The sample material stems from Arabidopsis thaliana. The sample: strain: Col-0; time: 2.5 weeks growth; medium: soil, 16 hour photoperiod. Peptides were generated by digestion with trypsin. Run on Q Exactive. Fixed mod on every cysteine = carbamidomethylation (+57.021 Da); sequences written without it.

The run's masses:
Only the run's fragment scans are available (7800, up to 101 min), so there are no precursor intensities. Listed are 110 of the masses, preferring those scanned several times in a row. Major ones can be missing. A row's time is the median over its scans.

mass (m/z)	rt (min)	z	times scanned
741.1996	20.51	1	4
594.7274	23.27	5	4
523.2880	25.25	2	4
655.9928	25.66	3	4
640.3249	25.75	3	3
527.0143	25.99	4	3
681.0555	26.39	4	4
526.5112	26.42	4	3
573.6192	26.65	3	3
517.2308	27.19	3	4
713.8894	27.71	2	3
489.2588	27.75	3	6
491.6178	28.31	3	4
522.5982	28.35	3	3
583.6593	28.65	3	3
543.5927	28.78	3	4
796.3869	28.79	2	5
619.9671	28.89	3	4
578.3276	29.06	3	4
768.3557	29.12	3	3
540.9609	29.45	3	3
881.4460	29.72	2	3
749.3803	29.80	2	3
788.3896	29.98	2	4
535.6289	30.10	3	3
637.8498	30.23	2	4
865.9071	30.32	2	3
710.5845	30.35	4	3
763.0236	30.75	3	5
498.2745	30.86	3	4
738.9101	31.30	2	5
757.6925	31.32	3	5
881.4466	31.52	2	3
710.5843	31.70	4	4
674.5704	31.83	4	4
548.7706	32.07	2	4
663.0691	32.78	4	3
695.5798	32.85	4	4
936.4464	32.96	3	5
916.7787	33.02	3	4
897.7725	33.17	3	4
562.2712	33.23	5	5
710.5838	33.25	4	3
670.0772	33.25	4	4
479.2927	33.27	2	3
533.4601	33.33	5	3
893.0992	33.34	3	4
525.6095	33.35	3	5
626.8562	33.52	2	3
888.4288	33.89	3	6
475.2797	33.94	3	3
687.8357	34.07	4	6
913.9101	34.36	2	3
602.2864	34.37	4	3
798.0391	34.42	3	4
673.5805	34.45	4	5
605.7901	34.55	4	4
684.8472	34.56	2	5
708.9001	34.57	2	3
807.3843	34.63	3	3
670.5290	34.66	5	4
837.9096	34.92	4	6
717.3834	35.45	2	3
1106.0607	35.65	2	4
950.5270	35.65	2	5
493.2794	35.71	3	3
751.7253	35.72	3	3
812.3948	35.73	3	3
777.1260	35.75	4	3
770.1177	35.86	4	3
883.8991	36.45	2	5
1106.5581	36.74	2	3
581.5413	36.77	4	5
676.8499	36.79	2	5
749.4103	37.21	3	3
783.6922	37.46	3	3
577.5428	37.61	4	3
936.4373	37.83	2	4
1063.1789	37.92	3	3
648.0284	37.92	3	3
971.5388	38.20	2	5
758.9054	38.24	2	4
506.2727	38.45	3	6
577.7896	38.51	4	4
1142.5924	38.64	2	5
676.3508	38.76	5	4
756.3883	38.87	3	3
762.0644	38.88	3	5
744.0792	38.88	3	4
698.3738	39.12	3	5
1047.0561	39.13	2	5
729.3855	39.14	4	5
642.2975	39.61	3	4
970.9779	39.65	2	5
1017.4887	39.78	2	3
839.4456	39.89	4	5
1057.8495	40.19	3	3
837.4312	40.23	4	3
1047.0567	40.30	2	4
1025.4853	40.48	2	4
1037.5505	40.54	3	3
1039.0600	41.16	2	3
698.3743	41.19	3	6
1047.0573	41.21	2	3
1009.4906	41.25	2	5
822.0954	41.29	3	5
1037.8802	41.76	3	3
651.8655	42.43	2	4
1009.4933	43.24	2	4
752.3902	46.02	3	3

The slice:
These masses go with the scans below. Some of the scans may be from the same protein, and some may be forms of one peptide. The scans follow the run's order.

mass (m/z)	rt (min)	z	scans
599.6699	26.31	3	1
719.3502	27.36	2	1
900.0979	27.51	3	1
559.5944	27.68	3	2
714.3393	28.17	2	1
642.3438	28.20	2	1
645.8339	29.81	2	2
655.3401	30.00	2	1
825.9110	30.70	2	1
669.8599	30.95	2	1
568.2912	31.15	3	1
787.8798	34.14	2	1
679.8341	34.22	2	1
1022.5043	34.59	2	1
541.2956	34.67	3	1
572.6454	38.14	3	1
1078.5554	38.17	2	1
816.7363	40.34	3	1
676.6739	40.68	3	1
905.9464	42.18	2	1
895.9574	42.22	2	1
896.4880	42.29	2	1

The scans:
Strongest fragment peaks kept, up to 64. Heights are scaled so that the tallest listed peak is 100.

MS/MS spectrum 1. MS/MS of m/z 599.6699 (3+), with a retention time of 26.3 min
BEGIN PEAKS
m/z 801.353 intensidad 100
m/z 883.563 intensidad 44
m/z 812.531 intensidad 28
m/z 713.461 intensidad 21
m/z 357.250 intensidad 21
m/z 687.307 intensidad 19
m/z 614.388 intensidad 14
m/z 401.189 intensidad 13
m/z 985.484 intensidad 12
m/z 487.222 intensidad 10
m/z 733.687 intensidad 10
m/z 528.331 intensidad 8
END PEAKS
Sequence: RSNEAENIAVVEKPLK (secure)
Source protein: Isoamylase 1, chloroplastic (ISA1, O04196)
Labelled peaks: 357.25 [y3], 487.22 [b4], 614.39 [y5], 687.31 [b6], 713.46 [y6], 801.35 [b7], 812.53 [y7], 883.56 [y8], 985.48 [b9]

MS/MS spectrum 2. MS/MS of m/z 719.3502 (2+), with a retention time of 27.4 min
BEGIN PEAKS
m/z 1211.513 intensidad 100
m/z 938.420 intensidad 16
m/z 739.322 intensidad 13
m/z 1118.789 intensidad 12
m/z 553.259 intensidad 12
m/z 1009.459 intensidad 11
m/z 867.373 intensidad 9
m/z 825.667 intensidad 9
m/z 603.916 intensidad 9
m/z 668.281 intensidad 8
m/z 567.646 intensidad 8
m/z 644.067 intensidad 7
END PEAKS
Sequence: LISDAAQADNYEK (secure)
Source protein: Ketol-acid reductoisomerase, chloroplastic (At3g58610, Q05758)
Labelled peaks: 553.26 [y4], 668.28 [y5], 739.32 [y6], 867.37 [y7], 938.42 [y8], 1009.46 [y9], 1211.51 [y11]

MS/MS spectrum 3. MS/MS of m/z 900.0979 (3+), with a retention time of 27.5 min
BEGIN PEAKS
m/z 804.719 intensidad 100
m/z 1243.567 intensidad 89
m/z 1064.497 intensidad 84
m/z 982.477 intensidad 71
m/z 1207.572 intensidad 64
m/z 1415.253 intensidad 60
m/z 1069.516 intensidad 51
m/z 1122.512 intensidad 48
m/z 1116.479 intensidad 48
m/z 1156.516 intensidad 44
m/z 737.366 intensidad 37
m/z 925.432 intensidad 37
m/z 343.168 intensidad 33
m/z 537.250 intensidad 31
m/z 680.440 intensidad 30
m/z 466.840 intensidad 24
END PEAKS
Sequence: ADVGIDSRPIGASESSSSGTSTVSSTDK (probable)
Source protein: Iron-sulfur cluster assembly SufBD family protein ABCI8, chloroplastic (ABCI8, Q9ZS97)
Labelled peaks: 537.25 [y5], 737.37 [y7], 925.43 [y9], 982.48 [y10], 1064.50 [y22^2], 1069.52 [y11], 1156.52 [y12], 1243.57 [y13]

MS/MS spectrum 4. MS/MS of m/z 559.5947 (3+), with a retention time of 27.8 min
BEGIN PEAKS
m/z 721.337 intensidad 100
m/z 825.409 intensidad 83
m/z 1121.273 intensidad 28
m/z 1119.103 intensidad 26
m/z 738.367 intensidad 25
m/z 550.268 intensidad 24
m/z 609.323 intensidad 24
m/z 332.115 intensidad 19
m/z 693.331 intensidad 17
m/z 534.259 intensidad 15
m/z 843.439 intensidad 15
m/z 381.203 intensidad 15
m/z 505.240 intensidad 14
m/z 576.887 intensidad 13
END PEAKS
Sequence: RYTENGMSEDLAYK (probable)
Source protein: Ketol-acid reductoisomerase, chloroplastic (At3g58610, Q05758)
Labelled peaks: 332.12 [internal SED], 550.27 [b4], 609.32 [y5], 721.34 [b6], 738.37 [y6], 825.41 [y7]

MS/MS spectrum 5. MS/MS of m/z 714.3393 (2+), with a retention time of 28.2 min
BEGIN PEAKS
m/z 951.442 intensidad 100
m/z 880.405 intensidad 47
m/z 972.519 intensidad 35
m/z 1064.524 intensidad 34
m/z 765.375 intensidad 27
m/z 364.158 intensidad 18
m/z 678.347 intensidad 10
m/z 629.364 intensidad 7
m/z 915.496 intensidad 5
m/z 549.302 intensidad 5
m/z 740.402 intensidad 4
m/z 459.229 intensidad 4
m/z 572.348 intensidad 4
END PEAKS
Sequence: EAYIADSESSSIR (secure)
Source protein: Protein SUPPRESSOR OF QUENCHING 1, chloroplastic (SOQ1, Q8VZ10)
Labelled peaks: 364.16 [b3], 459.23 [b4-H2O], 549.30 [y5], 678.35 [y6], 765.38 [y7], 880.41 [y8], 951.44 [y9], 1064.52 [y10]

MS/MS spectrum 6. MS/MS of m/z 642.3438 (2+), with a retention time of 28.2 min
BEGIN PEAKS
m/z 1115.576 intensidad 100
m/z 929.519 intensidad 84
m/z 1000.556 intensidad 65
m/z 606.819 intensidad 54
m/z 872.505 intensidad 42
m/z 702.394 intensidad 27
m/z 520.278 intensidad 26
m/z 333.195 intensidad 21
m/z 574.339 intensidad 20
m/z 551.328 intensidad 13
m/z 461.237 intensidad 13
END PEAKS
Sequence: APDAGGLQLQGTR (secure)
Source protein: Protein SUPPRESSOR OF QUENCHING 1, chloroplastic (SOQ1, Q8VZ10)
Labelled peaks: 333.20 [y3], 574.34 [y5], 606.82 [y12^2], 702.39 [y6], 872.51 [y8], 929.52 [y9], 1000.56 [y10], 1115.58 [y11]

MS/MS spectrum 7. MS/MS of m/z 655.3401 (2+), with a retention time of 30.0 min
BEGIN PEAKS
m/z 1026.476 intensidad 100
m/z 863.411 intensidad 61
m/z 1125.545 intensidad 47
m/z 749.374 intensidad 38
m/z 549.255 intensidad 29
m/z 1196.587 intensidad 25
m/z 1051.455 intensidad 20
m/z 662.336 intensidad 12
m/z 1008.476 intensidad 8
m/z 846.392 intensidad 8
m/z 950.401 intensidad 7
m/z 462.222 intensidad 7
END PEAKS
Sequence: LAVYNSLSEEGK (secure)
Source protein: Ketol-acid reductoisomerase, chloroplastic (At3g58610, Q05758)
Labelled peaks: 462.22 [y4], 549.26 [y5], 662.34 [y6], 749.37 [y7], 846.39 [y8-NH3], 863.41 [y8], 1008.48 [y9-H2O], 1026.48 [y9], 1125.55 [y10], 1196.59 [y11]

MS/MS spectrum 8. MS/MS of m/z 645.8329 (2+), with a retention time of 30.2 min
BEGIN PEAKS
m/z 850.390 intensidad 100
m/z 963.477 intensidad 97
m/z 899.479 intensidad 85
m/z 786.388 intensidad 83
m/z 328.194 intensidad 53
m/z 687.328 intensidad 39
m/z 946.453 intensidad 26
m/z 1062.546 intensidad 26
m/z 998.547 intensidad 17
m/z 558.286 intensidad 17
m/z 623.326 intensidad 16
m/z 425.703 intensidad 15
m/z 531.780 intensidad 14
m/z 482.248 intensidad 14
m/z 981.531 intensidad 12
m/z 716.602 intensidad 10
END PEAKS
Sequence: DLVIYEM[+15.9949]HVR (secure)
Source protein: Isoamylase 1, chloroplastic (ISA1, O04196)
Labelled peaks: 328.19 [b3], 425.70 [y6^2], 482.25 [y7^2], 531.78 [y8^2], 558.29 [y4], 623.33 [y5-CH4SO], 687.33 [y5], 850.39 [y6], 899.48 [y7-CH4SO], 946.45 [y7-NH3], 963.48 [y7], 998.55 [y8-CH4SO], 1062.55 [y8]

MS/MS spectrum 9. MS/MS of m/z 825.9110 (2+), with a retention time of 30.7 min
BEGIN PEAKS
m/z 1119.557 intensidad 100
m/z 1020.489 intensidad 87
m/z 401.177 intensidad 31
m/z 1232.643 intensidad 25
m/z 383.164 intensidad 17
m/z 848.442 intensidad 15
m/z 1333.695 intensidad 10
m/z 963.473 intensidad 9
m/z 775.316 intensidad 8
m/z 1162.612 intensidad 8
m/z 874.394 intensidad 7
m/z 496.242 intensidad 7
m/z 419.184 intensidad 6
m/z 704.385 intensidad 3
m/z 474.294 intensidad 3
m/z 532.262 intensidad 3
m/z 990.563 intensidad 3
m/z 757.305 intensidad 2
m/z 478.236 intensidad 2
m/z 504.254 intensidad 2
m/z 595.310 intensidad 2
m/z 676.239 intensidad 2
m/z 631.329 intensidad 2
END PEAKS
Sequence: DTTTIVGDGSTEEVVK (secure)
Source protein: Chaperonin 60 subunit beta 3, chloroplastic (CPN60B3, C0Z361)
Labelled peaks: 419.18 [b4], 474.29 [y4], 532.26 [b5], 631.33 [b6], 704.39 [y6], 848.44 [y8], 963.47 [y9], 1020.49 [y10], 1119.56 [y11], 1232.64 [y12], 1333.70 [y13]

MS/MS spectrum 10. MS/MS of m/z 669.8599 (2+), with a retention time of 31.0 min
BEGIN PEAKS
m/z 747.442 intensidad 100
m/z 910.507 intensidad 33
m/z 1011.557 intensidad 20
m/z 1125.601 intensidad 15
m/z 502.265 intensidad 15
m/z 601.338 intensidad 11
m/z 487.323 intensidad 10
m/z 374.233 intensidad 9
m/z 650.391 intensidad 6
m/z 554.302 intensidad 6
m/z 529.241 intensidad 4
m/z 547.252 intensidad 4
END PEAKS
Sequence: AAANTYPYIQVK (secure)
Source protein: Iron-sulfur cluster assembly SufBD family protein ABCI8, chloroplastic (ABCI8, Q9ZS97) (or a close relative)
Labelled peaks: 487.32 [y4], 502.27 [internal PYIQ], 554.30 [y9-H2O^2], 601.34 [internal PYIQV], 650.39 [y5], 747.44 [y6], 910.51 [y7], 1011.56 [y8], 1125.60 [y9]

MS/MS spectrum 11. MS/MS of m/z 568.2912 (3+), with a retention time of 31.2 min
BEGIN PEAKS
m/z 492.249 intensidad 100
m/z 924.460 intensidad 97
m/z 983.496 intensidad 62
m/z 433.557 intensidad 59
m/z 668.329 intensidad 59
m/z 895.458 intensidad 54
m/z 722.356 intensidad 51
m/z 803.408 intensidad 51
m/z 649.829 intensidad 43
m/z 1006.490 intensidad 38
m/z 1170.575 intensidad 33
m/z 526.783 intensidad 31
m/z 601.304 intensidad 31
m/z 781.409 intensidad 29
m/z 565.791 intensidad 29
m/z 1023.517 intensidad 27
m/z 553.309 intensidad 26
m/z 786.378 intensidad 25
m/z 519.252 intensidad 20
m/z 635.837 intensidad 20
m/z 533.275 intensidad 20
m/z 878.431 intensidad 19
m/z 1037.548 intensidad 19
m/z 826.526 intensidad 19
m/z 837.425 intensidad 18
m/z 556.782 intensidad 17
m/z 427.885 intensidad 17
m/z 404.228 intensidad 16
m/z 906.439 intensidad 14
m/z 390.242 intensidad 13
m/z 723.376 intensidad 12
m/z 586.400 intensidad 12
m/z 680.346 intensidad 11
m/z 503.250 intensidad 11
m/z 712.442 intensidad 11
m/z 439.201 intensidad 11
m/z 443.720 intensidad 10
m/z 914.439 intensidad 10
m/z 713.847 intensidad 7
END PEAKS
Sequence: LQQYFQNLDYDKK (secure)
Source protein: Iron-sulfur cluster assembly SufBD family protein ABCI8, chloroplastic (ABCI8, Q9ZS97)
Labelled peaks: 439.20 [internal QYF], 533.28 [b4], 668.33 [y5], 680.35 [b5], 722.36 [y11-H2O^2], 781.41 [y6], 786.38 [y12-H2O^2], 878.43 [y7-NH3], 895.46 [y7], 1006.49 [y8-NH3], 1023.52 [y8]

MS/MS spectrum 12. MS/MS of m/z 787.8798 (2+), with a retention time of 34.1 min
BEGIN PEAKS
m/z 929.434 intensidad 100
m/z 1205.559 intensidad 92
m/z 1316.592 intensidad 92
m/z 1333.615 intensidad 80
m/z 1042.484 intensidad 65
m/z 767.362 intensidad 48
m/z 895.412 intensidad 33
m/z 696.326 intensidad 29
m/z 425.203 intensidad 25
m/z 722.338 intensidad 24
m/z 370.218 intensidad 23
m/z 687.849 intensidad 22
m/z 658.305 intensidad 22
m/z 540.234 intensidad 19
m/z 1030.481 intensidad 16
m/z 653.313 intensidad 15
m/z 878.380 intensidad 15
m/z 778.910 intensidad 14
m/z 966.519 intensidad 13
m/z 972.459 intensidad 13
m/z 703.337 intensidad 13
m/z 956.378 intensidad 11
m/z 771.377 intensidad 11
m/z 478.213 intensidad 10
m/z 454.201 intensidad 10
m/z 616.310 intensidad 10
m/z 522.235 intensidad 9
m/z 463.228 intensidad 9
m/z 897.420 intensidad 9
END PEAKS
Relative to scan 11, the neutral mass is about 128.11 Da lighter. Moved by the same mass: that scan's y5 to 540.23 (y4 here), y6 to 653.31 (y5 here), y7 to 767.36 (y6 here), y8 to 895.41 (y7 here).
Sequence: LQQYFQNLDYDK (secure)
Source protein: Iron-sulfur cluster assembly SufBD family protein ABCI8, chloroplastic (ABCI8, Q9ZS97)
Labelled peaks: 425.20 [y3], 540.23 [y4], 653.31 [y5], 658.31 [y10-H2O^2], 722.34 [y11-H2O^2], 767.36 [y6], 878.38 [y7-NH3], 895.41 [y7], 1042.48 [y8], 1205.56 [y9], 1316.59 [y10-NH3], 1333.62 [y10]

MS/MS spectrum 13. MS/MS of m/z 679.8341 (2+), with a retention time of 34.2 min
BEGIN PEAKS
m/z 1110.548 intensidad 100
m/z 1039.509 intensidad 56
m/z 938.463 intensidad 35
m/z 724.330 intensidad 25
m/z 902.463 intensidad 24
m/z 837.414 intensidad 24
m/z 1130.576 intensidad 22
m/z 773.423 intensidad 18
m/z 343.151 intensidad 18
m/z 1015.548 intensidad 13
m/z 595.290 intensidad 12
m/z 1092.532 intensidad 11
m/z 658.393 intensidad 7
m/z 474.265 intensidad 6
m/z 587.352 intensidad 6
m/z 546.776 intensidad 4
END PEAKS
Sequence: TFATTLEQEYR (secure)
Source protein: Ketol-acid reductoisomerase, chloroplastic (At3g58610, Q05758)
Labelled peaks: 546.78 [y9-H2O^2], 595.29 [y4], 724.33 [y5], 837.41 [y6], 938.46 [y7], 1039.51 [y8], 1092.53 [y9-H2O], 1110.55 [y9]

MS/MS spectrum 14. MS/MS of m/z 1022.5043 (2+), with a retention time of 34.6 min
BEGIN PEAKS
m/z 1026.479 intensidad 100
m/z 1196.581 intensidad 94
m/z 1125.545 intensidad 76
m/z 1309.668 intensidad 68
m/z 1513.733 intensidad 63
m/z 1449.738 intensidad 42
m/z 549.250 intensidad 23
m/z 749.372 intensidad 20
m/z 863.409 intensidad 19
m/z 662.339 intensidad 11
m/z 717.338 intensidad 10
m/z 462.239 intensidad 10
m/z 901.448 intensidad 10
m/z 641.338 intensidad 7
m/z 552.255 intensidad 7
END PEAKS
Compared with scan 7, the neutral mass is about 734.33 Da heavier. The peaks in common include scan 7's y5, y6, y7, y8, y9, y10 and y11.
Sequence: TISTQGM[+15.9949]LAVYNSLSEEGK (secure)
Source protein: Ketol-acid reductoisomerase, chloroplastic (At3g58610, Q05758)
Labelled peaks: 549.25 [y5], 662.34 [y6], 749.37 [y7], 863.41 [y8], 901.45 [b9-H2O], 1026.48 [y9], 1125.55 [y10], 1196.58 [y11], 1309.67 [y12], 1513.73 [y14]

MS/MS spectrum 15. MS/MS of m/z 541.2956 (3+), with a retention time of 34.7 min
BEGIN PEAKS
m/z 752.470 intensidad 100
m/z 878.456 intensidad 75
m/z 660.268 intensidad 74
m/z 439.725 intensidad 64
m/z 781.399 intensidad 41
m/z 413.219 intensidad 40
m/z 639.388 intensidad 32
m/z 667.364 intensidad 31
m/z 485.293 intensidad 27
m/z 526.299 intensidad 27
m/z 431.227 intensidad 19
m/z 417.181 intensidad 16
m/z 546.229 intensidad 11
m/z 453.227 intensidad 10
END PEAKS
Sequence: CE[+14.0157]LENPIILIHEK (favoured) or CELE[+14.0157]NPIILIHEK (outside chance)
The site of the modification is ambiguous.
Source protein: Chaperonin CPN60-like 2, mitochondrial (At3g13860, Q93ZM7)
Labelled peaks under the best match: 413.22 [y3], 417.18 [b3], 526.30 [y4], 546.23 [b4], 639.39 [y5], 660.27 [b5], 752.47 [y6]

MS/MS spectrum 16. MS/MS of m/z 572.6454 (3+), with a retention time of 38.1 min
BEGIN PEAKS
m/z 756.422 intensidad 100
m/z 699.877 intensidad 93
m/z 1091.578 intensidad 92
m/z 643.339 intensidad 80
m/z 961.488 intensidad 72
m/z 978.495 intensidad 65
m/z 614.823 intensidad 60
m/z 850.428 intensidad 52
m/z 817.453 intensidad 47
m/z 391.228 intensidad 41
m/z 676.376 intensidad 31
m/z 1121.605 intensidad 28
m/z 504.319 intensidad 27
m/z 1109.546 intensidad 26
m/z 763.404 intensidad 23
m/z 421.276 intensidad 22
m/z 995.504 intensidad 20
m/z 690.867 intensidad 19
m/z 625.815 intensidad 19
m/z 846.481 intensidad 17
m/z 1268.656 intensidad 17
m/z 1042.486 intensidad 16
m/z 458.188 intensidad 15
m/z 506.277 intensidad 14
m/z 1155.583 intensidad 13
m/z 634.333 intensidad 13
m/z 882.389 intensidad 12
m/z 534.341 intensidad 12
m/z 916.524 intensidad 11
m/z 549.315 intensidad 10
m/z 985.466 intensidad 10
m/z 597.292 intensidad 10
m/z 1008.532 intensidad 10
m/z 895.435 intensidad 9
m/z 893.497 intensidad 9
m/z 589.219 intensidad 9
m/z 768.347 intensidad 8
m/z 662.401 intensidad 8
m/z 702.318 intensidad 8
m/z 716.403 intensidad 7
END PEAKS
Sequence: GFLLGHLQSSGLDFPK (secure)
Source protein: Ketol-acid reductoisomerase, chloroplastic (At3g58610, Q05758)
Labelled peaks: 614.82 [y11^2], 634.33 [y12-H2O^2], 643.34 [y12^2], 676.38 [y6], 690.87 [y13-H2O^2], 699.88 [y13^2], 756.42 [y14^2], 763.40 [y7], 850.43 [y8], 978.50 [y9], 1091.58 [y10]

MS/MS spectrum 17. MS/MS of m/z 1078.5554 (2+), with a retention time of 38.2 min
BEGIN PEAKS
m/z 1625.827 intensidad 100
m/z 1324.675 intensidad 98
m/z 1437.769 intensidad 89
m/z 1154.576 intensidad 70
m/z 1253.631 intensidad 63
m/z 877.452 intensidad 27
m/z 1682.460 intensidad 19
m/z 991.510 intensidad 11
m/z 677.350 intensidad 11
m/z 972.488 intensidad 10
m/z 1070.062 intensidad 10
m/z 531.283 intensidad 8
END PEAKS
Sequence: TISTQGMLAVYNSLSEEGKK (probable)
Source protein: Ketol-acid reductoisomerase, chloroplastic (At3g58610, Q05758)
Labelled peaks: 531.28 [b5], 677.35 [y6], 877.45 [y8], 991.51 [y9], 1154.58 [y10], 1253.63 [y11], 1324.68 [y12], 1437.77 [y13], 1625.83 [y15]

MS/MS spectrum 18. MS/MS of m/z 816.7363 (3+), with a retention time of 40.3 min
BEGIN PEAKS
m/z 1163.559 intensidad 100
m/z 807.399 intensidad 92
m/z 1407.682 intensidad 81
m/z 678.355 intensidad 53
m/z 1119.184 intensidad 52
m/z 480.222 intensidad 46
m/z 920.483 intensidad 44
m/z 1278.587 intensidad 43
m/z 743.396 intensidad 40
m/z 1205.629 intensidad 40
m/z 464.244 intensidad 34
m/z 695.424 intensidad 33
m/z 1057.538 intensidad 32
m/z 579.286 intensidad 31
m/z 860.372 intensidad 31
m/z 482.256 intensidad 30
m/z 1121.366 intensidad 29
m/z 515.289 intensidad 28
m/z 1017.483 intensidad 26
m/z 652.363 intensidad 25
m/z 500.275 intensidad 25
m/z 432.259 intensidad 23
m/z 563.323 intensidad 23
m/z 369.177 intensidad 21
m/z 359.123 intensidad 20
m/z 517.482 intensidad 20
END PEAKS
Sequence: EGVITVADGNTLDNELEVVEGM[+15.9949]K (probable)
Source protein: Chaperonin CPN60-like 2, mitochondrial (At3g13860, Q93ZM7)
Labelled peaks: 359.12 [internal DNE], 480.22 [y4], 500.28 [b5], 515.29 [y5-CH4SO], 579.29 [y5], 678.36 [y6], 743.40 [y7-CH4SO], 807.40 [y7], 920.48 [y8], 1278.59 [y11]

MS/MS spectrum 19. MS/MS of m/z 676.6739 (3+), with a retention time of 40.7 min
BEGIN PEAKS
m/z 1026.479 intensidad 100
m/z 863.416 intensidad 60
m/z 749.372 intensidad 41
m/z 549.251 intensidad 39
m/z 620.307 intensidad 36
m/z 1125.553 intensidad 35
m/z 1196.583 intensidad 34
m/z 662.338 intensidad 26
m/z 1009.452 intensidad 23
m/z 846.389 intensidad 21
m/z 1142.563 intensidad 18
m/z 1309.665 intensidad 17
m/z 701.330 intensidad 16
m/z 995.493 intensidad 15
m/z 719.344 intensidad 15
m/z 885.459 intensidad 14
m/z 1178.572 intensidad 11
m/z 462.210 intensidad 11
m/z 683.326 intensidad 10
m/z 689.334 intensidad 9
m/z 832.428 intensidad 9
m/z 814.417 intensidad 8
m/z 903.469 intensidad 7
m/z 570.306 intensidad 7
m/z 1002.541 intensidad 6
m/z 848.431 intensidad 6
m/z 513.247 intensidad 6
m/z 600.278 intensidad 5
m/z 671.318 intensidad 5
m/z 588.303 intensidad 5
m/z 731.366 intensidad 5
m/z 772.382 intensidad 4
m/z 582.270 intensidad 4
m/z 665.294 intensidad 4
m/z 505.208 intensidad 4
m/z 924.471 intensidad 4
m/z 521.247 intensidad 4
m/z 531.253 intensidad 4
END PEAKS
Compared with scan 14, this peptide measures about 15.99 Da lighter. Shared peaks include that scan's y5, y6, y7, y8, y9, y10, y11 and y12.
Sequence: TISTQGMLAVYNSLSEEGK (secure)
Source protein: Ketol-acid reductoisomerase, chloroplastic (At3g58610, Q05758)
Labelled peaks: 549.25 [y5], 588.30 [b6], 662.34 [y6], 701.33 [b7-H2O], 719.34 [b7], 731.37 [y7-H2O], 749.37 [y7], 814.42 [b8-H2O], 832.43 [b8], 846.39 [y8-NH3], 863.42 [y8], 885.46 [b9-H2O], 903.47 [b9], 1002.54 [b10], 1009.45 [y9-NH3], 1026.48 [y9], 1125.55 [y10], 1178.57 [y11-H2O], 1196.58 [y11], 1309.67 [y12]

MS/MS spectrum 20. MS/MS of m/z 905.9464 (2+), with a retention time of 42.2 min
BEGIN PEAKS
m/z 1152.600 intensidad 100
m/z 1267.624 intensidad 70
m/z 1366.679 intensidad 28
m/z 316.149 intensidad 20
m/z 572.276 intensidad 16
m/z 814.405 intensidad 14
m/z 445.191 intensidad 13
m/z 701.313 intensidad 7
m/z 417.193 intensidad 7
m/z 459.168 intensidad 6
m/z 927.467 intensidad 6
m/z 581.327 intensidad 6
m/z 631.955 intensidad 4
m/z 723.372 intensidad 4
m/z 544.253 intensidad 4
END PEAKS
Sequence: SLDEVDPQLLEYFDK (secure)
Source protein: Iron-sulfur cluster assembly SufBD family protein ABCI8, chloroplastic (ABCI8, Q9ZS97)
Labelled peaks: 316.15 [b3], 445.19 [b4], 459.17 [internal DEVD], 544.25 [b5], 572.28 [y4], 581.33 [internal PQLLE], 701.31 [y5], 814.41 [y6], 927.47 [y7], 1152.60 [y9], 1267.62 [y10], 1366.68 [y11]

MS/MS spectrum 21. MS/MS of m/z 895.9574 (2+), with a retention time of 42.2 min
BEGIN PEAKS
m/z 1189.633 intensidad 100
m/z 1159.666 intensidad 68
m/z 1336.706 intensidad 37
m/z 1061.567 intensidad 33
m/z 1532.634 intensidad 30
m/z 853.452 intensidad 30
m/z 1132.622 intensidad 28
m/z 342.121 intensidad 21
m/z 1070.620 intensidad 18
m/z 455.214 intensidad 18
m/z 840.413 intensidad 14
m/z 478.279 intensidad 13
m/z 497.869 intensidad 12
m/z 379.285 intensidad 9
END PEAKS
Sequence: LPDEFGAEVNQLMSIK (probable)
Source protein: Iron-sulfur cluster assembly SufBD family protein ABCI8, chloroplastic (ABCI8, Q9ZS97)
Labelled peaks: 455.21 [b4], 478.28 [y4], 1061.57 [y9], 1132.62 [y10], 1189.63 [y11], 1336.71 [y12]

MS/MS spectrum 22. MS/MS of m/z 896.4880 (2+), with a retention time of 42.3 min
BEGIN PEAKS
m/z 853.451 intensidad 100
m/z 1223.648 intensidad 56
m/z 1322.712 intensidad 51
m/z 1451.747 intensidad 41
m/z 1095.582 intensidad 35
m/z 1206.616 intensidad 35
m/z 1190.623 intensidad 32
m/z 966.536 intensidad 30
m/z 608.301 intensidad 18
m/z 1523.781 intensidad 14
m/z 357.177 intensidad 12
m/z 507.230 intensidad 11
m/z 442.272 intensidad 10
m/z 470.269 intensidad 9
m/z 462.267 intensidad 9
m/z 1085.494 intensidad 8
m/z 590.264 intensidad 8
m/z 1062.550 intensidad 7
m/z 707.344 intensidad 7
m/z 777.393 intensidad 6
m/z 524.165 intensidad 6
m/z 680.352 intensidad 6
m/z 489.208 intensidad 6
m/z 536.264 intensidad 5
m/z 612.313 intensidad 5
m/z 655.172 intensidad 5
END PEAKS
Sequence: LGVAEVQELPFFDTVK (probable)
Source protein: Glycine dehydrogenase (decarboxylating) 1, mitochondrial (GLDP1, Q94B78)
Labelled peaks: 357.18 [internal EVQ], 442.27 [a5], 462.27 [y4], 470.27 [b5], 507.23 [internal PFFD], 612.31 [y10^2], 680.35 [b7-NH3], 707.34 [internal PFFDTV], 853.45 [y7], 966.54 [y8], 1095.58 [y9], 1206.62 [y10-NH3], 1223.65 [y10], 1322.71 [y11], 1451.75 [y12]

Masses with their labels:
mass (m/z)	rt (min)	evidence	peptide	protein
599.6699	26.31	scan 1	RSNEAENIAVVEKPLK	ISA1
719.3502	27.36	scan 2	LISDAAQADNYEK	At3g58610
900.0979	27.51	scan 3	ADVGIDSRPIGASESSSSGTSTVSSTDK	ABCI8
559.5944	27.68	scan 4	RYTENGMSEDLAYK	At3g58610
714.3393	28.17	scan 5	EAYIADSESSSIR	SOQ1
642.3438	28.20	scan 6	APDAGGLQLQGTR	SOQ1
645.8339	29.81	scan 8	DLVIYEM[+15.9949]HVR	ISA1
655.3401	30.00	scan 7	LAVYNSLSEEGK	At3g58610
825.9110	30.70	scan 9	DTTTIVGDGSTEEVVK	CPN60B3
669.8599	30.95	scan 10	AAANTYPYIQVK	ABCI8 (or a close relative)
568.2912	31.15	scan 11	LQQYFQNLDYDKK	ABCI8
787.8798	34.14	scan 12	LQQYFQNLDYDK	ABCI8
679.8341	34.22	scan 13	TFATTLEQEYR	At3g58610
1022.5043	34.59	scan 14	TISTQGM[+15.9949]LAVYNSLSEEGK	At3g58610
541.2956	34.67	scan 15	CE[+14.0157]LENPIILIHEK (site uncertain)	At3g13860
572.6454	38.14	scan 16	GFLLGHLQSSGLDFPK	At3g58610
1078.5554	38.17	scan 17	TISTQGMLAVYNSLSEEGKK	At3g58610
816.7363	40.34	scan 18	EGVITVADGNTLDNELEVVEGM[+15.9949]K	At3g13860
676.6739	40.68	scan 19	TISTQGMLAVYNSLSEEGK	At3g58610
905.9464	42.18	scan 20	SLDEVDPQLLEYFDK	ABCI8
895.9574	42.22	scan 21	LPDEFGAEVNQLMSIK	ABCI8
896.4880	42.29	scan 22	LGVAEVQELPFFDTVK	GLDP1

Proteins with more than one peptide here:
- Scans 1 and 8: 2 peptides of Isoamylase 1, chloroplastic (ISA1, O04196). These scans cover residues 48-63 and 217-226 of its 783 residues.
- Scans 2, 4, 7, 13, 14, 16, 17 and 19: 7 peptides of Ketol-acid reductoisomerase, chloroplastic (At3g58610, Q05758). These scans cover residues 193-205, 221-236, 297-307, 331-344 and 357-376 of its 591 residues.
- Scans 3, 10, 11, 12, 20 and 21: 6 peptides of Iron-sulfur cluster assembly SufBD family protein ABCI8, chloroplastic (ABCI8, Q9ZS97). These scans cover residues 53-93, 173-187, 476-487 and 536-551 of its 557 residues. 1 of the peptides could also come from a close relative.
- Scans 5 and 6: 2 peptides of Protein SUPPRESSOR OF QUENCHING 1, chloroplastic (SOQ1, Q8VZ10). These scans cover residues 752-764 and 1043-1055 of its 1055 residues.
- Scans 15 and 18: 2 peptides of Chaperonin CPN60-like 2, mitochondrial (At3g13860, Q93ZM7). These scans cover residues 202-224 and 243-255 of its 572 residues.